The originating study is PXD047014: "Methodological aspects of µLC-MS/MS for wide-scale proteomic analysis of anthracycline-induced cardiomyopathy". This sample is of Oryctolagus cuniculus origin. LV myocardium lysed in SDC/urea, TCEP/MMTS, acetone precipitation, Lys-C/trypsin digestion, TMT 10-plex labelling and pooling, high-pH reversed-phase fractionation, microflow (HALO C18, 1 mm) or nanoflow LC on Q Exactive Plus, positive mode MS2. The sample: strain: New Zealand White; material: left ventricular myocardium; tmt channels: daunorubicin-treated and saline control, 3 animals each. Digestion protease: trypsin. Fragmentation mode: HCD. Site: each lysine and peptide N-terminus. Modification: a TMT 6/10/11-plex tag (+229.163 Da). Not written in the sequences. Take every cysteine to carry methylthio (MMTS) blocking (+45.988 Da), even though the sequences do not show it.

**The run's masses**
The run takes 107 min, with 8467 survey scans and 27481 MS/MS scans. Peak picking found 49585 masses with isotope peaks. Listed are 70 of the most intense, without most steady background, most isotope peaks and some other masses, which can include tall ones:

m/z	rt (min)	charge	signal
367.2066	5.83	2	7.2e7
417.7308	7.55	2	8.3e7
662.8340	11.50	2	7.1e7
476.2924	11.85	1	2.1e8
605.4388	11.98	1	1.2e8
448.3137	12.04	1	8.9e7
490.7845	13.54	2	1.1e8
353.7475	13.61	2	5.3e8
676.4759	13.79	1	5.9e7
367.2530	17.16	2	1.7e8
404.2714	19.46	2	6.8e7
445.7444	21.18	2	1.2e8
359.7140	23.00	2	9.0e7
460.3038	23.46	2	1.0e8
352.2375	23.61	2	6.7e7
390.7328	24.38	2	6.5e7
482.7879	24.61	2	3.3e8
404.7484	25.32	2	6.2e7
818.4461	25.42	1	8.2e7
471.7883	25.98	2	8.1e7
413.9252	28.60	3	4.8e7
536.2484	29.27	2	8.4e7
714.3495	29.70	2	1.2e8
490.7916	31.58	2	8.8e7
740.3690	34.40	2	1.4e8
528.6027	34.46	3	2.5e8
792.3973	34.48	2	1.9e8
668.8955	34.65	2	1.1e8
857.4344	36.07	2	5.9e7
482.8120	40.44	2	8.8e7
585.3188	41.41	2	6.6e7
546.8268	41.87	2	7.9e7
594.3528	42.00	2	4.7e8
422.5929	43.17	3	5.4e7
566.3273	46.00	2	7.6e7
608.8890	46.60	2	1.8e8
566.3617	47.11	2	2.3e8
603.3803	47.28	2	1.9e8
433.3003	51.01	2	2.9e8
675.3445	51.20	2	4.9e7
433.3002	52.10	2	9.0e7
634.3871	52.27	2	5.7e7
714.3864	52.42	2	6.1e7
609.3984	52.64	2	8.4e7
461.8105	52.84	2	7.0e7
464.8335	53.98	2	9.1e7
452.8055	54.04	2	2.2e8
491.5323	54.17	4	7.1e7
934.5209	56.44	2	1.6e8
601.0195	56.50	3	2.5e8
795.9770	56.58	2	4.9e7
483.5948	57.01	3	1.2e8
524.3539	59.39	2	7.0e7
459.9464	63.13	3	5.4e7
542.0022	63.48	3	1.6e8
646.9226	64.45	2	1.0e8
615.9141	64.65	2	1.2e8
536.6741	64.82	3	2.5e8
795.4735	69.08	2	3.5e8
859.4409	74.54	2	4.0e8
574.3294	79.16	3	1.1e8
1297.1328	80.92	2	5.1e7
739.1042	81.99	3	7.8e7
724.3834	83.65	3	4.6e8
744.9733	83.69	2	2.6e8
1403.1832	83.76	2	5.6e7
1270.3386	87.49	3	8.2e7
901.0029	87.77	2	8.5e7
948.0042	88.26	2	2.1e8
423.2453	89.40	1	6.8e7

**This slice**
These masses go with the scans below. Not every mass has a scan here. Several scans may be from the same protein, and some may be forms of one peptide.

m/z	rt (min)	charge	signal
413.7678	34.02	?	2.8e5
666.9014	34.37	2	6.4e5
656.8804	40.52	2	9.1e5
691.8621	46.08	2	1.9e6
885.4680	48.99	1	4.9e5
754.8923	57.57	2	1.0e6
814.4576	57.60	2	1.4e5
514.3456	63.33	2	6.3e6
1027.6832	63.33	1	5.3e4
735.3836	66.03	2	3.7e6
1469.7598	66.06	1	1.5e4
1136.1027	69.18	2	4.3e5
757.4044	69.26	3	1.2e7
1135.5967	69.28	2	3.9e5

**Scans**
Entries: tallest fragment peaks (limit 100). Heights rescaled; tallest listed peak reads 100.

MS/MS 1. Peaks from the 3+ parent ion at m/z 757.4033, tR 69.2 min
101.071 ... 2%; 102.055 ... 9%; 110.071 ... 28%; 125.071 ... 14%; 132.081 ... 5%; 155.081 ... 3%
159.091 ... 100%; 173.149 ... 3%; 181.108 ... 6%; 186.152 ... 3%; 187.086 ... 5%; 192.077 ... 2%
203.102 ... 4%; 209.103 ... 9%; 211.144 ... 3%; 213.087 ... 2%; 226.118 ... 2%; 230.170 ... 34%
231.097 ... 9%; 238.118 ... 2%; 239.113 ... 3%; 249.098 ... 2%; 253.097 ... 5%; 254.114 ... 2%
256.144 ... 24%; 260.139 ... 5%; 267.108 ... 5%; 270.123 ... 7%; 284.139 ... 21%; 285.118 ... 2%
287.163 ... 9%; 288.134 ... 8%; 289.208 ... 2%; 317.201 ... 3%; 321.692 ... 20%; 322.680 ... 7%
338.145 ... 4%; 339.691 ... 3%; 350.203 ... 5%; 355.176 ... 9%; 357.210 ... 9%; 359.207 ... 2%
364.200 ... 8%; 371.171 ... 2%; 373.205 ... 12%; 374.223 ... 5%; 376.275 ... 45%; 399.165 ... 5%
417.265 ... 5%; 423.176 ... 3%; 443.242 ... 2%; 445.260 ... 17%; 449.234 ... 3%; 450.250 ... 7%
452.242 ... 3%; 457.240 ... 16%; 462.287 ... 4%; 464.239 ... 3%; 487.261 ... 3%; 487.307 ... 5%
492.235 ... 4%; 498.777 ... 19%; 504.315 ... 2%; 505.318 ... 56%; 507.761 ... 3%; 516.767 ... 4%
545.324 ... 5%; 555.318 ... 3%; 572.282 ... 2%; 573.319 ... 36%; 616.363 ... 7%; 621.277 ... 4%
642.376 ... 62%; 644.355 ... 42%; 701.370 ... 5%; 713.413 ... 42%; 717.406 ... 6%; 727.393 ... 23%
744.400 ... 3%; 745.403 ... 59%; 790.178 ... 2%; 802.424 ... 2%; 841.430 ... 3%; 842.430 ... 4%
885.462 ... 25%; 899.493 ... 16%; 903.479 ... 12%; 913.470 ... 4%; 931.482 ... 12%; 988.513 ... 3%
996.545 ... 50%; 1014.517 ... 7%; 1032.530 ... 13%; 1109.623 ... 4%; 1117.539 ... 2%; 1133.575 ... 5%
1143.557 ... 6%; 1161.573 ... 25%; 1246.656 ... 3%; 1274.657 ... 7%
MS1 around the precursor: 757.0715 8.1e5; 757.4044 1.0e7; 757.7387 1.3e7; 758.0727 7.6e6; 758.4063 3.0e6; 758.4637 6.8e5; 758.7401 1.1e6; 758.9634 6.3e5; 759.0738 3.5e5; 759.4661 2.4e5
Fragment ions: 101.071 (Q immonium); 102.055 (E immonium); 110.071 (H immonium); 159.091 (W immonium); 181.108 (internal AH-CO); 203.102 (internal TE-CO); 209.103 (internal AH); 211.144 (internal LP); 213.087 (internal TE-H2O); 230.170 (tag ion); 231.097 (internal TE); 239.113 (internal HE-CO); 249.098 (internal HE-H2O); 256.144 (internal PW-CO); 260.139 (internal TW-CO); 267.108 (internal HE); 270.123 (internal TW-H2O); 284.139 (internal PW); 288.134 (internal TW); 289.208 (a1); 317.201 (b1); 321.692 (y3^2); 338.145 (internal AHE); 355.176 (internal PWA); 357.210 (y4^2); 374.223 (b2); 376.275 (y1); 417.265 (a3); 445.260 (b3); 450.250 (y5^2); 487.307 (y2-H2O); 492.235 (internal PWAH); 498.777 (y6^2); 505.318 (y2); 545.324 (a4); 555.318 (y7^2); 573.319 (b4); 616.363 (a5); 621.277 (internal PWAHE); 642.376 (y3); 644.355 (b5); 713.413 (y4); 717.406 (a6); 727.393 (b6-H2O); 745.403 (b6); 899.493 (y5); 913.470 (y13^2); 931.482 (b7); 996.545 (y6); 1014.517 (b8-H2O); 1032.530 (b8); 1109.623 (y7); 1133.575 (a9); 1143.557 (b9-H2O); 1161.573 (b9); 1246.656 (a10); 1274.657 (b10)
Best match: SGAQATWTELPWAHEK
Assignment confidence: secure, 99%
Source protein: a variant or close relative of Hemopexin (HPX, P20058)

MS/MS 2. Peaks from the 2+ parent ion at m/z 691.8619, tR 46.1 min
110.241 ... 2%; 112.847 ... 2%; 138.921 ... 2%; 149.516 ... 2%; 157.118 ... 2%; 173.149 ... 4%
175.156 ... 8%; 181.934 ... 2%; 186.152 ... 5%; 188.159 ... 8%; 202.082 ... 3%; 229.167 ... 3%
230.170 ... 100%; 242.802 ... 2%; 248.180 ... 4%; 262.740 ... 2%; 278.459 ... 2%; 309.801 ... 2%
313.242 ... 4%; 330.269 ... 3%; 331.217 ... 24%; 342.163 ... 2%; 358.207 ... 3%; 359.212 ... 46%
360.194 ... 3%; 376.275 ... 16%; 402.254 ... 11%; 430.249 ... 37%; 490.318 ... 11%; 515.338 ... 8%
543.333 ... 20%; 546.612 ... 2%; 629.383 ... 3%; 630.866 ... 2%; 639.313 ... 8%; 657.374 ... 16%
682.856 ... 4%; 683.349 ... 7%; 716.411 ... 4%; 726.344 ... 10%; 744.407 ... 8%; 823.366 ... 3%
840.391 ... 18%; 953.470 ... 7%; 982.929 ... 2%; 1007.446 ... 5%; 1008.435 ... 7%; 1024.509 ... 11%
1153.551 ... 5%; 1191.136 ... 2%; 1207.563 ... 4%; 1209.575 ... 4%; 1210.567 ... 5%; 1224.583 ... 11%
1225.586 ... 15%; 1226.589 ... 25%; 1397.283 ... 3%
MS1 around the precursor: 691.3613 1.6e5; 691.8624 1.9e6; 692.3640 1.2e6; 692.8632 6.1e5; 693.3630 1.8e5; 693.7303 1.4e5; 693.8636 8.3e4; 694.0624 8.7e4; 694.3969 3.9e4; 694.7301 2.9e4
Fragment ions: 202.082 (internal NS); 230.170 (tag ion); 331.217 (a1); 359.212 (b1); 376.275 (y1); 402.254 (a2); 430.249 (b2); 490.318 (y2); 515.338 (a3); 543.333 (b3); 629.383 (a4); 639.313 (y3); 657.374 (b4); 682.856 (prec-H2O^2); 683.349 (prec-NH3^2); 716.411 (a5); 726.344 (y4); 744.407 (b5); 823.366 (y5-NH3); 840.391 (y5); 953.470 (y6); 1007.446 (b7); 1024.509 (y7)
Best match: EALNSCNK
Assignment confidence: secure, 99%
Source protein: Nucleolin (NCL, G1TVT0)

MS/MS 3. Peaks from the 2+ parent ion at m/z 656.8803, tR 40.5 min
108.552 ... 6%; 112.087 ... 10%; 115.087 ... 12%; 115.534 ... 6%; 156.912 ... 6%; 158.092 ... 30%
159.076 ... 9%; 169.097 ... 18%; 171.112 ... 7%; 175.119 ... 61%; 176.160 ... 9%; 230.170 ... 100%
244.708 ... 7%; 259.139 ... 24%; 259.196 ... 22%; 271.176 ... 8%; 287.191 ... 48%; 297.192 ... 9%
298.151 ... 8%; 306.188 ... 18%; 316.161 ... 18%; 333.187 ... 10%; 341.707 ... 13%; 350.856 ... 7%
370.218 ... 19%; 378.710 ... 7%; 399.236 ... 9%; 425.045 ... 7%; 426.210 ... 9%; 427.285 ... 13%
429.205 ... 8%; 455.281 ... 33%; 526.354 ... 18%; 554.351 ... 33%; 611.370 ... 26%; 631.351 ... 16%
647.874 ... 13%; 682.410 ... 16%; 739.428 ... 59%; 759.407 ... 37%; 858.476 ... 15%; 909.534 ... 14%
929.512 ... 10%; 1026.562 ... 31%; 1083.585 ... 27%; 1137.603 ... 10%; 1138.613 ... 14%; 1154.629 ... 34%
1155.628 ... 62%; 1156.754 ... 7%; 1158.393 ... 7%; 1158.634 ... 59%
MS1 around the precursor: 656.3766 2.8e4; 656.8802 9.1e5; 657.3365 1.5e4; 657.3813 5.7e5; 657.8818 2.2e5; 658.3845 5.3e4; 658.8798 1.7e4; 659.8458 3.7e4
Fragment ions: 112.087 (R-NH3 immonium); 158.092 (y1-NH3); 159.076 (internal GT); 169.097 (internal PA); 171.112 (internal AV); 175.119 (y1); 230.170 (tag ion); 259.139 (y2-NH3); 259.196 (a1); 287.191 (b1); 316.161 (y3-NH3); 333.187 (y3); 427.285 (a3); 455.281 (b3); 526.354 (a4); 554.351 (b4); 611.370 (b5); 631.351 (y7); 647.874 (prec-H2O^2); 682.410 (b6); 739.428 (b7); 759.407 (y9); 858.476 (y10); 909.534 (b9); 929.512 (y11); 1026.562 (y12)
Best match: GPAVGAGLGAGTR
Assignment confidence: secure, 99%
Source protein: Fat storage-inducing transmembrane protein 1 (FITM1, G1TSE2)

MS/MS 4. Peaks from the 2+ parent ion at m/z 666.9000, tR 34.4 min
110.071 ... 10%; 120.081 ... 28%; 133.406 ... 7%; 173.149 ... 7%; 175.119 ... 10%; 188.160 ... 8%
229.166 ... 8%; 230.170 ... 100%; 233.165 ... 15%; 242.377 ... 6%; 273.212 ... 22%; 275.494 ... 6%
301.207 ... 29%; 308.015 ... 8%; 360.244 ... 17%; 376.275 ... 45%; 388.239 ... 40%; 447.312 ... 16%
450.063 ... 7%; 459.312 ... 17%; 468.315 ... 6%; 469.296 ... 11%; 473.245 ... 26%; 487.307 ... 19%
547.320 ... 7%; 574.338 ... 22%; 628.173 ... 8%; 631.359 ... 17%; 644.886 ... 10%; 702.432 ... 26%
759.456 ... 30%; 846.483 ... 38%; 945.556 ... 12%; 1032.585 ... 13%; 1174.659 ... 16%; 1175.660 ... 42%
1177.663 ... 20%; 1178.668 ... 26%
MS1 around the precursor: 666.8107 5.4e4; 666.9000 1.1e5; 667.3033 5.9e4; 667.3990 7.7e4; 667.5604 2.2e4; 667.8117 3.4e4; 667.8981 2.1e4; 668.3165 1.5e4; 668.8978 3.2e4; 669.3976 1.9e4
Fragment ions: 230.170 (tag ion); 273.212 (a1); 301.207 (b1); 360.244 (a2); 376.275 (y1); 388.239 (b2); 447.312 (y2); 459.312 (a3); 469.296 (b3-H2O); 487.307 (b3); 574.338 (b4); 631.359 (b5); 702.432 (y5); 759.456 (y6); 846.483 (y7); 945.556 (y8); 1032.585 (y9)
Best match: ASVSGPGTAK
Assignment confidence: secure, 99%
Source protein: Nuclear pore complex protein Nup214 (NUP214, G1SEI8)

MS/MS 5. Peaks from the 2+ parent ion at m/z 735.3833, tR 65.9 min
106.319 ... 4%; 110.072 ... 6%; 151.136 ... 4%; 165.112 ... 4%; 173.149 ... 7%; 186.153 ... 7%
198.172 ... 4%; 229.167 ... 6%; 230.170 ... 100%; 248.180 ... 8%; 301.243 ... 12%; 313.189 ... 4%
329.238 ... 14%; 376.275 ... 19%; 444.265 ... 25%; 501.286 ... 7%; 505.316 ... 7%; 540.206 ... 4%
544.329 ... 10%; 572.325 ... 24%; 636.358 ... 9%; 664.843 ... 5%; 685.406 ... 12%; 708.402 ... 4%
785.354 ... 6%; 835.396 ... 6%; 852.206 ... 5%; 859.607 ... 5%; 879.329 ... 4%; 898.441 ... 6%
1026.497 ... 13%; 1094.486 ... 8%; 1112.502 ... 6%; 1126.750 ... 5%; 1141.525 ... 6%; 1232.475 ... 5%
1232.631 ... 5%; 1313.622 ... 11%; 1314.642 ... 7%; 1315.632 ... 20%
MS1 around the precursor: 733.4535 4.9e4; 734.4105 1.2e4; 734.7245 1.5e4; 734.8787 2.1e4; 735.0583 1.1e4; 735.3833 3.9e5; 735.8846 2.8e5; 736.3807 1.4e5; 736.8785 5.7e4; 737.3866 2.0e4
Fragment ions: 230.170 (tag ion); 301.243 (a1); 329.238 (b1); 376.275 (y1); 444.265 (b2); 501.286 (b3); 505.316 (y2); 544.329 (a4); 572.325 (b4); 636.358 (y3); 685.406 (b5); 785.354 (y4); 898.441 (y5); 1026.497 (y7); 1094.486 (b8); 1141.525 (y8)
Best match: VDGALCMEK
Assignment confidence: secure, 99%
Source protein: Hemopexin (HPX, P20058)

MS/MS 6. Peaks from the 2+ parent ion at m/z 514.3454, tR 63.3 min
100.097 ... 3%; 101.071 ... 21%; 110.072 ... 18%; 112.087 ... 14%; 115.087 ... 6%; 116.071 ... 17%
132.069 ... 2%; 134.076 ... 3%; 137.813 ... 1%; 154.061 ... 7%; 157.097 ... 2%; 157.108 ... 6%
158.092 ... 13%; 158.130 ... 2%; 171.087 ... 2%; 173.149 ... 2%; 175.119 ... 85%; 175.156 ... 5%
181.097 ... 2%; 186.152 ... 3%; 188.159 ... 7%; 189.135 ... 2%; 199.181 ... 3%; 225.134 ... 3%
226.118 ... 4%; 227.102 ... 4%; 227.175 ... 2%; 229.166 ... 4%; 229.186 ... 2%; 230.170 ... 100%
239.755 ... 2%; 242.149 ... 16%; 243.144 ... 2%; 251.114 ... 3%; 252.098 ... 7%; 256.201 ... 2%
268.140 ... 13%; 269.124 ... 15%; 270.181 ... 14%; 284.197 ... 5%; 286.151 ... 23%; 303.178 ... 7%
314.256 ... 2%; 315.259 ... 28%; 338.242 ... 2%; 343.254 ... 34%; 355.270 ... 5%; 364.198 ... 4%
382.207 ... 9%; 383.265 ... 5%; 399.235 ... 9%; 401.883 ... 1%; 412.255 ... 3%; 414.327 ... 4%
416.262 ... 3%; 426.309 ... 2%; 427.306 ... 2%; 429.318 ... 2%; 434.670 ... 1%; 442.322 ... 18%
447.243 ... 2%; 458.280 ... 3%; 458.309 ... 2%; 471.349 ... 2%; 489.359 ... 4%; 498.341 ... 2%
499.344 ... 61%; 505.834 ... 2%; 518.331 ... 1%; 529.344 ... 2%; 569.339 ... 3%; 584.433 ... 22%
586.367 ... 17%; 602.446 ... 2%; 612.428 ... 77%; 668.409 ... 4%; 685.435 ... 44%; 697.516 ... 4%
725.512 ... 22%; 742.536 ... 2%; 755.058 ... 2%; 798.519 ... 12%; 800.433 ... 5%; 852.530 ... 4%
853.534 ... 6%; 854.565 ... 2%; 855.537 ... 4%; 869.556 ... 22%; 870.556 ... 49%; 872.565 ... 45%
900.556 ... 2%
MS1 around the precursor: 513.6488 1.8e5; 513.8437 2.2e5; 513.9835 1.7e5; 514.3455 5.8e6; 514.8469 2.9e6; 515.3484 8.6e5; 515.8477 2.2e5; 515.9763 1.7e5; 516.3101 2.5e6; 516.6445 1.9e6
Fragment ions: 101.071 (Q immonium); 112.087 (R-NH3 immonium); 157.097 (internal VG); 157.108 (y1-H2O); 158.092 (y1-NH3); 175.119 (y1); 199.181 (internal LL-CO); 227.175 (internal LL); 230.170 (tag ion); 242.149 (internal LQ); 270.181 (internal VGL); 284.197 (internal GLL); 286.151 (y2-NH3); 303.178 (y2); 315.259 (a1); 343.254 (b1); 383.265 (internal VGLL); 399.235 (y3-NH3); 412.255 (internal GLLQ); 414.327 (a2); 416.262 (y3); 442.322 (b2); 471.349 (a3); 499.344 (b3); 505.834 (prec-NH3^2); 529.344 (y4); 569.339 (y5-NH3); 584.433 (a4); 586.367 (y5); 612.428 (b4); 668.409 (y6-NH3); 685.435 (y6); 697.516 (a5); 725.512 (b5)
Best match: IVGLLQR
Assignment confidence: secure, 99%
Source protein: Proteasome activator complex subunit 1 (PSME1, G1U8C4)

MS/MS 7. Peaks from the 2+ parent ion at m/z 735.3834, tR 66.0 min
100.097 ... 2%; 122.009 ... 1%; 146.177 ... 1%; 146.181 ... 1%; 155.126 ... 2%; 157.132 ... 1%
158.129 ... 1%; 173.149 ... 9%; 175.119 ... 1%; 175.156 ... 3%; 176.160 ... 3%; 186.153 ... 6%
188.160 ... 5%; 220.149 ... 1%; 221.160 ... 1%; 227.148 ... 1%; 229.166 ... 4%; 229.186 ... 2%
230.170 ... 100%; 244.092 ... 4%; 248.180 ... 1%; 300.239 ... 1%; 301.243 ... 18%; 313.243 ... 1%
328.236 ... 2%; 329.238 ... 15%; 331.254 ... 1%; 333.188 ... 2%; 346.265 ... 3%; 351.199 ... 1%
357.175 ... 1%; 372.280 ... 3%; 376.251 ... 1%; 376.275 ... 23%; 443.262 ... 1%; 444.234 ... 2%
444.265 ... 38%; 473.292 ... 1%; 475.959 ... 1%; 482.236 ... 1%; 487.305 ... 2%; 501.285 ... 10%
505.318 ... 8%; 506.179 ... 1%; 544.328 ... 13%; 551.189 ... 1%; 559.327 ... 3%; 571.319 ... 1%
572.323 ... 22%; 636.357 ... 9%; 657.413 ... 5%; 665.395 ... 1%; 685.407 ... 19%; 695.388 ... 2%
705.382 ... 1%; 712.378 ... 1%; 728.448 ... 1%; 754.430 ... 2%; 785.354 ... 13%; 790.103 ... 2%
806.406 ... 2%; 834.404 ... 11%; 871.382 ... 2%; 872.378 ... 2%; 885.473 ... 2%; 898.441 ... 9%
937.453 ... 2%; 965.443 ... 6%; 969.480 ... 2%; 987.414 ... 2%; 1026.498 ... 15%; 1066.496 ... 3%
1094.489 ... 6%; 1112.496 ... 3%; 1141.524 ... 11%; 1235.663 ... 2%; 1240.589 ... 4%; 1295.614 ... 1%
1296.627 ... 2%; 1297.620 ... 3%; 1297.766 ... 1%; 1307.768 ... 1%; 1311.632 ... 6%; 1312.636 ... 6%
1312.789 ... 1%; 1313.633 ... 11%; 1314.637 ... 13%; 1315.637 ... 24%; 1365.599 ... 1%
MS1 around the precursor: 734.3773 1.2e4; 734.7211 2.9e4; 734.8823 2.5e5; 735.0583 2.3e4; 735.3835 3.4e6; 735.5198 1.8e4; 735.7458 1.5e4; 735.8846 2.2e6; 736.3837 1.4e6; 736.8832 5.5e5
Same precursor as scan 5 and at about the same time. Shared peaks include that scan's b8, y1, y2, y3, y4, y5, y7 and y8.
Fragment ions: 230.170 (tag ion); 244.092 (internal DGA); 301.243 (a1); 329.238 (b1); 357.175 (internal DGAL); 376.275 (y1); 444.265 (b2); 473.292 (a3); 487.305 (y2-H2O); 501.285 (b3); 505.318 (y2); 544.328 (a4); 572.323 (b4); 636.357 (y3); 657.413 (a5); 685.407 (b5); 785.354 (y4); 806.406 (a6); 834.404 (b6); 898.441 (y5); 937.453 (a7); 965.443 (b7); 969.480 (y6); 1026.498 (y7); 1066.496 (a8); 1094.489 (b8); 1141.524 (y8)
Best match: VDGALCMEK
Assignment confidence: secure, 99%
Source protein: Hemopexin (HPX, P20058)

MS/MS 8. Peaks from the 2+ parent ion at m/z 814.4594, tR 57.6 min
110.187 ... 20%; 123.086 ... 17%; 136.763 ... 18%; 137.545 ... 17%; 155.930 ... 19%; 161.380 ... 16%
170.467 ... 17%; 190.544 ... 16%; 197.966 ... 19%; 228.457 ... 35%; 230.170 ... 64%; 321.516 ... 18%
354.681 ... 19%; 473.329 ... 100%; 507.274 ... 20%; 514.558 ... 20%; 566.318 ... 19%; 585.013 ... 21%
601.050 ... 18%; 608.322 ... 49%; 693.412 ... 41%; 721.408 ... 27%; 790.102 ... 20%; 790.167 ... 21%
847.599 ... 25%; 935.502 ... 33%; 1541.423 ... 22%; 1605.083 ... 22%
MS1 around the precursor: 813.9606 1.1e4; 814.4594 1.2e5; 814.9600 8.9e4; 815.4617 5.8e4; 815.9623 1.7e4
Fragment ions: 230.170 (tag ion); 473.329 (y2); 507.274 (b3); 608.322 (b4); 693.412 (y4); 721.408 (b5); 935.502 (b7)
Best match: GGYTLVN[Deamidated]GYPK
Assignment confidence: probable, 90%
Source protein: Hemopexin (HPX, P20058)

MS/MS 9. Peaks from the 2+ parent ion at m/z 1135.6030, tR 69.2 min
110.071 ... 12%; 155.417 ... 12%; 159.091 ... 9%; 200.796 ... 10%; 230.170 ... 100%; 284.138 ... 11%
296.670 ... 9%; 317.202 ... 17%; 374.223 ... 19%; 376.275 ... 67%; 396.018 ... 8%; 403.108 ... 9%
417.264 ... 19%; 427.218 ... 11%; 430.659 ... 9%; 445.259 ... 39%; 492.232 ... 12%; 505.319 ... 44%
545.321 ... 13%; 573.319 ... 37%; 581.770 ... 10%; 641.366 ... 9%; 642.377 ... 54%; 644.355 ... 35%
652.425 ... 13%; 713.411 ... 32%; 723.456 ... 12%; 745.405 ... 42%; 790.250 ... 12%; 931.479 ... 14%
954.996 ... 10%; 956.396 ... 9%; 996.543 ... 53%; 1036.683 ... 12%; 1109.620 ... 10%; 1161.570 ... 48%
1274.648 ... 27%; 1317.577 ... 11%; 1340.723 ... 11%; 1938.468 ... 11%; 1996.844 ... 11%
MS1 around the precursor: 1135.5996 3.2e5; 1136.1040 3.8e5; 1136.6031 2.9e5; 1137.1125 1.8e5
The same neutral mass as scan 1, at another charge and at about the same time. Shared peaks include that scan's b9, b10, y1, y2, y3, y4, y6 and y7.
Fragment ions: 110.071 (H immonium); 159.091 (W immonium); 230.170 (tag ion); 284.138 (internal PW); 317.202 (b1); 374.223 (b2); 376.275 (y1); 417.264 (a3); 445.259 (b3); 492.232 (internal PWAH); 505.319 (y2); 545.321 (a4); 573.319 (b4); 642.377 (y3); 644.355 (b5); 713.411 (y4); 745.405 (b6); 931.479 (b7); 996.543 (y6); 1109.620 (y7); 1161.570 (b9); 1274.648 (b10)
Best match: SGAQATWTELPWAHEK
Assignment confidence: secure, 99%
Source protein: a variant or close relative of Hemopexin (HPX, P20058)

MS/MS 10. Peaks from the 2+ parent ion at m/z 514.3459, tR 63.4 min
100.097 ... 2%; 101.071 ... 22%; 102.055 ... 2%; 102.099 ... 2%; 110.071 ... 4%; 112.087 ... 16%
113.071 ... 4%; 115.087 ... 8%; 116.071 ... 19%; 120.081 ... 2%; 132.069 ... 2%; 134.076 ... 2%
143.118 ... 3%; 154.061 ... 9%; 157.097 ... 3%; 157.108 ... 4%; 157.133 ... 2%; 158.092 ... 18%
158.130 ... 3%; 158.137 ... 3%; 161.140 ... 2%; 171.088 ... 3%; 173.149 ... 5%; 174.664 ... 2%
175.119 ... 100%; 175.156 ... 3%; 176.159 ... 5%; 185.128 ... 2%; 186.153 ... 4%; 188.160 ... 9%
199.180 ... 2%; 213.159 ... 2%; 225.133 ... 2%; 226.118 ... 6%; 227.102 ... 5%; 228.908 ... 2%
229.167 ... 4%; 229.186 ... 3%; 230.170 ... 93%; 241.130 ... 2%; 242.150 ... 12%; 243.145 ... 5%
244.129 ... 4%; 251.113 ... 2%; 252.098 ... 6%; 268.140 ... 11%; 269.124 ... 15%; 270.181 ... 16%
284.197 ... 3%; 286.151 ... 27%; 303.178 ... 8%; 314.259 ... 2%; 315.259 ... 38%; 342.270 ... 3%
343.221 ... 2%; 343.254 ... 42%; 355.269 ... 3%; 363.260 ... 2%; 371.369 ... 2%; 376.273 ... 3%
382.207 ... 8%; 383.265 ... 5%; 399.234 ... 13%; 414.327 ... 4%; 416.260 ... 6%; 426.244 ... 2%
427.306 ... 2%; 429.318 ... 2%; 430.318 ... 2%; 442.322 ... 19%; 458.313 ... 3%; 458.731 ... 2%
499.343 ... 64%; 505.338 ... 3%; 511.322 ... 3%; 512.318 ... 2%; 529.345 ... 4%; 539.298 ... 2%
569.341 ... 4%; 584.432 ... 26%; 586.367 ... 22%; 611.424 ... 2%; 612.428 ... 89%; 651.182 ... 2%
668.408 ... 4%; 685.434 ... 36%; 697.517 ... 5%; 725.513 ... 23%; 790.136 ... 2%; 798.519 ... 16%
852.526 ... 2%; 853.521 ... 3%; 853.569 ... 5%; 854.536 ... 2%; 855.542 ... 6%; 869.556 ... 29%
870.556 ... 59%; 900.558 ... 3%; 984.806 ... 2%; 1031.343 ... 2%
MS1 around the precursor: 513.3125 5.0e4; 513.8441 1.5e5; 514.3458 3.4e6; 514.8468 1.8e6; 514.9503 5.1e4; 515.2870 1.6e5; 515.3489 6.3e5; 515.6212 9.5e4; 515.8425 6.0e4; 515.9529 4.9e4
Same precursor as scan 6 and at about the same time. The peaks in common include that scan's b4, b5, y1, y2, y3, y4, y5 and y6.
Fragment ions: 101.071 (Q immonium); 112.087 (R-NH3 immonium); 157.097 (internal VG); 157.108 (y1-H2O); 158.092 (y1-NH3); 175.119 (y1); 230.170 (tag ion); 242.150 (internal LQ); 270.181 (internal VGL); 284.197 (internal GLL); 286.151 (y2-NH3); 303.178 (y2); 315.259 (a1); 343.221 (y6^2); 343.254 (b1); 383.265 (internal VGLL); 399.234 (y3-NH3); 414.327 (a2); 416.260 (y3); 442.322 (b2); 499.343 (b3); 505.338 (prec-H2O^2); 512.318 (y4-NH3); 529.345 (y4); 569.341 (y5-NH3); 584.432 (a4); 586.367 (y5); 612.428 (b4); 668.408 (y6-NH3); 685.434 (y6); 697.517 (a5); 725.513 (b5); 853.569 (b6)
Best match: IVGLLQR
Assignment confidence: secure, 99%
Source protein: Proteasome activator complex subunit 1 (PSME1, G1U8C4)

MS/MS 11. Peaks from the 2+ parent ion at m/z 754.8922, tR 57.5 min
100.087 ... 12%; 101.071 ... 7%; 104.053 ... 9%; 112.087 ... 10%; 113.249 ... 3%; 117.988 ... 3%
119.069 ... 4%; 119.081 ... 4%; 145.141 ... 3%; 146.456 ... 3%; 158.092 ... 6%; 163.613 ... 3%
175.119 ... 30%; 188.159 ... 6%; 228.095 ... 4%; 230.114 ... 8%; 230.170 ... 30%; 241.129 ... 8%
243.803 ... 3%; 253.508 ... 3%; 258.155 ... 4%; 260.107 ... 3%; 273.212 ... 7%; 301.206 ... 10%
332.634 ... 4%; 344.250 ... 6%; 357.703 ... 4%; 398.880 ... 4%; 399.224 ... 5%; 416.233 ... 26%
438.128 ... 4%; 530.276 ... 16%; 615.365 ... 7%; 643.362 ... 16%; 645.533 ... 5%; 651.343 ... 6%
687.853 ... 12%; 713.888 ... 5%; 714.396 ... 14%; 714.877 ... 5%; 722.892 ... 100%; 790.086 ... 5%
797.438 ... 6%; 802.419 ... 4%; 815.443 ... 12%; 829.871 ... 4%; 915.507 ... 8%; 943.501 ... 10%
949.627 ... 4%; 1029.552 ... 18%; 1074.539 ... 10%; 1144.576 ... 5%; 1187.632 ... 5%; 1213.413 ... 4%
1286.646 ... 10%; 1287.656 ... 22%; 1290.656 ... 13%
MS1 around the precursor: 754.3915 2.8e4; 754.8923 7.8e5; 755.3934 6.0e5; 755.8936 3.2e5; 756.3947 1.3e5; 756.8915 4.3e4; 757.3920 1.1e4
Fragment ions: 101.071 (Q immonium); 104.053 (M immonium); 112.087 (R-NH3 immonium); 158.092 (y1-NH3); 175.119 (y1); 230.170 (tag ion); 258.155 (y2-CH4SO); 273.212 (a1); 301.206 (b1); 416.233 (b2); 530.276 (b3); 615.365 (a4); 643.362 (b4); 714.396 (b5); 722.892 (prec-CH4SO^2); 797.438 (b6-H2O); 802.419 (y7-CH4SO); 815.443 (b6); 915.507 (a7); 943.501 (b7); 1029.552 (y9-CH4SO); 1074.539 (b8); 1144.576 (y10-CH4SO); 1187.632 (b9)
Best match: ADNLATQMLM[Oxidation]R
Assignment confidence: probable, 95%
Source protein: Sarcalumenin (SRL, P13666)

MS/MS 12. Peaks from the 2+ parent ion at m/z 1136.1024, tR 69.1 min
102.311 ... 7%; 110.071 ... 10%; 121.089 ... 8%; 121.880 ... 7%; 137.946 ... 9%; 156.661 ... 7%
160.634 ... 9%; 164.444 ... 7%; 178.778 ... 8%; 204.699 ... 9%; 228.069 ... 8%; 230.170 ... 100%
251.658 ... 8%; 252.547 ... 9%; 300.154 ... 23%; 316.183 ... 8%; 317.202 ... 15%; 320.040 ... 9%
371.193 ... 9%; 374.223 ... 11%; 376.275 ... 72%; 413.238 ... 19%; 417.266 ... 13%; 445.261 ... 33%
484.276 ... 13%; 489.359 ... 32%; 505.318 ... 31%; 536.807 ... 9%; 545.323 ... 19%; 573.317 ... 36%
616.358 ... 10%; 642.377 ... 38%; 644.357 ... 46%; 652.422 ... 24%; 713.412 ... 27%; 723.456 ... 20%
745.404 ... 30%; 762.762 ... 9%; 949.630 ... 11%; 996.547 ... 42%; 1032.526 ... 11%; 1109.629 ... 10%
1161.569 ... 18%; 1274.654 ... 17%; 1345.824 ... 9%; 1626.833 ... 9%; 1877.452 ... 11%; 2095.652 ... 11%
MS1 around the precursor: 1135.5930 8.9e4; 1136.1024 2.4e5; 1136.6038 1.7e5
Fragment ions: 110.071 (H immonium); 230.170 (tag ion); 317.202 (b1); 374.223 (b2); 376.275 (y1); 417.266 (a3); 445.261 (b3); 505.318 (y2); 545.323 (a4); 573.317 (b4); 616.358 (a5); 642.377 (y3); 644.357 (b5); 713.412 (y4); 745.404 (b6); 996.547 (y6); 1032.526 (b8); 1109.629 (y7); 1161.569 (b9); 1274.654 (b10); 1626.833 (y11)
Best match: SGAQATWTELPWAHEK via the M+1 peak
Assignment confidence: secure, 99%
Source protein: a variant or close relative of Hemopexin (HPX, P20058)

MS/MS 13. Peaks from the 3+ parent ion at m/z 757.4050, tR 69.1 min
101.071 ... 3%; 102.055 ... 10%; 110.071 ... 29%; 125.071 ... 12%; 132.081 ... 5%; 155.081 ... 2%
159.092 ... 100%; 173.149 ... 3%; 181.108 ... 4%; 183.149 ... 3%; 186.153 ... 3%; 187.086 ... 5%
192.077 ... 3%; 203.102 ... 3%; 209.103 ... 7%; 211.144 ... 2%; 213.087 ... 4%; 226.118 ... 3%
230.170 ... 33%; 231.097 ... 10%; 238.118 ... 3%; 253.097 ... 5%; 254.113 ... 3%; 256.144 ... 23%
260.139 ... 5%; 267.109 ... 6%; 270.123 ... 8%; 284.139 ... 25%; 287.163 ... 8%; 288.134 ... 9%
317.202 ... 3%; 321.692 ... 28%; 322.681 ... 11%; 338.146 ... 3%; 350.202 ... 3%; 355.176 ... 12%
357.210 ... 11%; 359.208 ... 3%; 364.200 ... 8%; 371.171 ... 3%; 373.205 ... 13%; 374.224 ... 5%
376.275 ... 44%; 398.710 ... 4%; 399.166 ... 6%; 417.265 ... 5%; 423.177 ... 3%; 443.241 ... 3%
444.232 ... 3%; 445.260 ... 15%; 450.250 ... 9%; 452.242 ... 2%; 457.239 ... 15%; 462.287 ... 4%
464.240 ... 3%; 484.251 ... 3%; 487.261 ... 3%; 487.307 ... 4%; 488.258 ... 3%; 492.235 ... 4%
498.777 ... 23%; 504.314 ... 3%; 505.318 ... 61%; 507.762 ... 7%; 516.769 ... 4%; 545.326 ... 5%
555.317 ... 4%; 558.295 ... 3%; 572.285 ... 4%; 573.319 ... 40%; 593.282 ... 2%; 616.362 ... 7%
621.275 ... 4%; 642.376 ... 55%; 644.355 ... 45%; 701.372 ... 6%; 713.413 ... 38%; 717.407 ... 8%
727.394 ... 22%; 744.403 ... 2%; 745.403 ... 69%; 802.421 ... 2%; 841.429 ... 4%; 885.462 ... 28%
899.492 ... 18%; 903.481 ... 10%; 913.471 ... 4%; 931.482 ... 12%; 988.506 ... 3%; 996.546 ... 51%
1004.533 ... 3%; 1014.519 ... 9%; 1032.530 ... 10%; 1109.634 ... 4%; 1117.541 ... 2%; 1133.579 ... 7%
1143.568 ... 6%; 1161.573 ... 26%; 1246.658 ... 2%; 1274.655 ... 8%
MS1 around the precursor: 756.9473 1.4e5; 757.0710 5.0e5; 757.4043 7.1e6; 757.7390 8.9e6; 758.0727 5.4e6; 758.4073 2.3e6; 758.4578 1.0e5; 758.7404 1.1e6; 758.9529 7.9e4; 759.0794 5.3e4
The same neutral mass as scan 9, in a different charge state and at about the same time. Recurring here: that scan's b9, b10, y1, y2, y3, y4, y6 and y7.
Fragment ions: 101.071 (Q immonium); 102.055 (E immonium); 110.071 (H immonium); 159.092 (W immonium); 181.108 (internal AH-CO); 183.149 (internal LP-CO); 203.102 (internal TE-CO); 209.103 (internal AH); 211.144 (internal LP); 213.087 (internal TE-H2O); 230.170 (tag ion); 231.097 (internal TE); 256.144 (internal PW-CO); 260.139 (internal TW-CO); 267.109 (internal HE); 270.123 (internal TW-H2O); 284.139 (internal PW); 288.134 (internal TW); 317.202 (b1); 321.692 (y3^2); 338.146 (internal AHE); 355.176 (internal PWA); 357.210 (y4^2); 374.224 (b2); 376.275 (y1); 417.265 (a3); 445.260 (b3); 450.250 (y5^2); 487.307 (y2-H2O); 492.235 (internal PWAH); 498.777 (y6^2); 505.318 (y2); 545.326 (a4); 555.317 (y7^2); 573.319 (b4); 616.362 (a5); 621.275 (internal PWAHE); 642.376 (y3); 644.355 (b5); 713.413 (y4); 717.407 (a6); 727.394 (b6-H2O); 745.403 (b6); 899.492 (y5); 913.471 (y13^2); 931.482 (b7); 996.546 (y6); 1004.533 (a8); 1014.519 (b8-H2O); 1032.530 (b8); 1109.634 (y7); 1133.579 (a9); 1143.568 (b9-H2O); 1161.573 (b9); 1246.658 (a10); 1274.655 (b10)
Best match: SGAQATWTELPWAHEK
Assignment confidence: secure, 99%
Source protein: a variant or close relative of Hemopexin (HPX, P20058)

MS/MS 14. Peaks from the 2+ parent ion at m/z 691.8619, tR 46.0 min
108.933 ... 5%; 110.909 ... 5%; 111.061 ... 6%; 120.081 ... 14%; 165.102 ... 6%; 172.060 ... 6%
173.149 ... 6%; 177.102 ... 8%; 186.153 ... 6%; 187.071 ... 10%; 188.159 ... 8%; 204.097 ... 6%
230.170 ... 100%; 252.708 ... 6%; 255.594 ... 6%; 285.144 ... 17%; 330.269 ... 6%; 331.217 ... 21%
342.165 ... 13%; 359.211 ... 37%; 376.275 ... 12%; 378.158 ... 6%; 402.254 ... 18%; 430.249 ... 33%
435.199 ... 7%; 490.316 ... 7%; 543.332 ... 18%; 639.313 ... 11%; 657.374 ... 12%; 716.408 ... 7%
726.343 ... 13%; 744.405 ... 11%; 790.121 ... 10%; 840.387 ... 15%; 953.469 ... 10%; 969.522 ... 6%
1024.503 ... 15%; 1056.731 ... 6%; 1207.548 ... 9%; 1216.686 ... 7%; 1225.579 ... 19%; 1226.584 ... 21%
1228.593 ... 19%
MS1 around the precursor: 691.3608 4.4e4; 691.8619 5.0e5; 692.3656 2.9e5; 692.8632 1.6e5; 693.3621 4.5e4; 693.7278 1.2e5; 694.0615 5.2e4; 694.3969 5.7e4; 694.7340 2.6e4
The same precursor as scan 2 and at about the same time. Shared peaks include that scan's b5, y1, y2, y3, y4, y5, y6 and y7.
Fragment ions: 230.170 (tag ion); 331.217 (a1); 359.211 (b1); 376.275 (y1); 402.254 (a2); 430.249 (b2); 490.316 (y2); 543.332 (b3); 639.313 (y3); 657.374 (b4); 716.408 (a5); 726.343 (y4); 744.405 (b5); 840.387 (y5); 953.469 (y6); 1024.503 (y7)
Best match: EALNSCNK
Assignment confidence: secure, 99%
Source protein: Nucleolin (NCL, G1TVT0)

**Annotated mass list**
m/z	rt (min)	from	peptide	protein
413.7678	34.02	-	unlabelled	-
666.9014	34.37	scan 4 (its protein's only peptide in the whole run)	ASVSGPGTAK	NUP214 (rests on one peptide)
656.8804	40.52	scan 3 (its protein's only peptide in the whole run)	GPAVGAGLGAGTR	FITM1 (rests on one peptide)
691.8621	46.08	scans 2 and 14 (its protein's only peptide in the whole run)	EALNSCNK	NCL (rests on one peptide)
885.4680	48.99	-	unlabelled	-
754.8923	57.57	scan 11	ADNLATQMLM[Oxidation]R	SRL
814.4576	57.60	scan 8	GGYTLVN[Deamidated]GYPK	HPX
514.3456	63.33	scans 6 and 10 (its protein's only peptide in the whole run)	IVGLLQR	PSME1 (rests on one peptide)
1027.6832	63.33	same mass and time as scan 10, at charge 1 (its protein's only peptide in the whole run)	IVGLLQR	PSME1 (rests on one peptide)
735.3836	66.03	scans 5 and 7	VDGALCMEK	HPX
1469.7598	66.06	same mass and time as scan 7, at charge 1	VDGALCMEK	HPX
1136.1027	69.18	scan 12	SGAQATWTELPWAHEK via the M+1 peak	a variant or close relative of HPX
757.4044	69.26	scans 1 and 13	SGAQATWTELPWAHEK	a variant or close relative of HPX
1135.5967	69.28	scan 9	SGAQATWTELPWAHEK	a variant or close relative of HPX

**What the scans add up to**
- Scans 1, 5, 7, 8, 9, 12 and 13: 3 peptides of Hemopexin (HPX, P20058) or of its close relatives.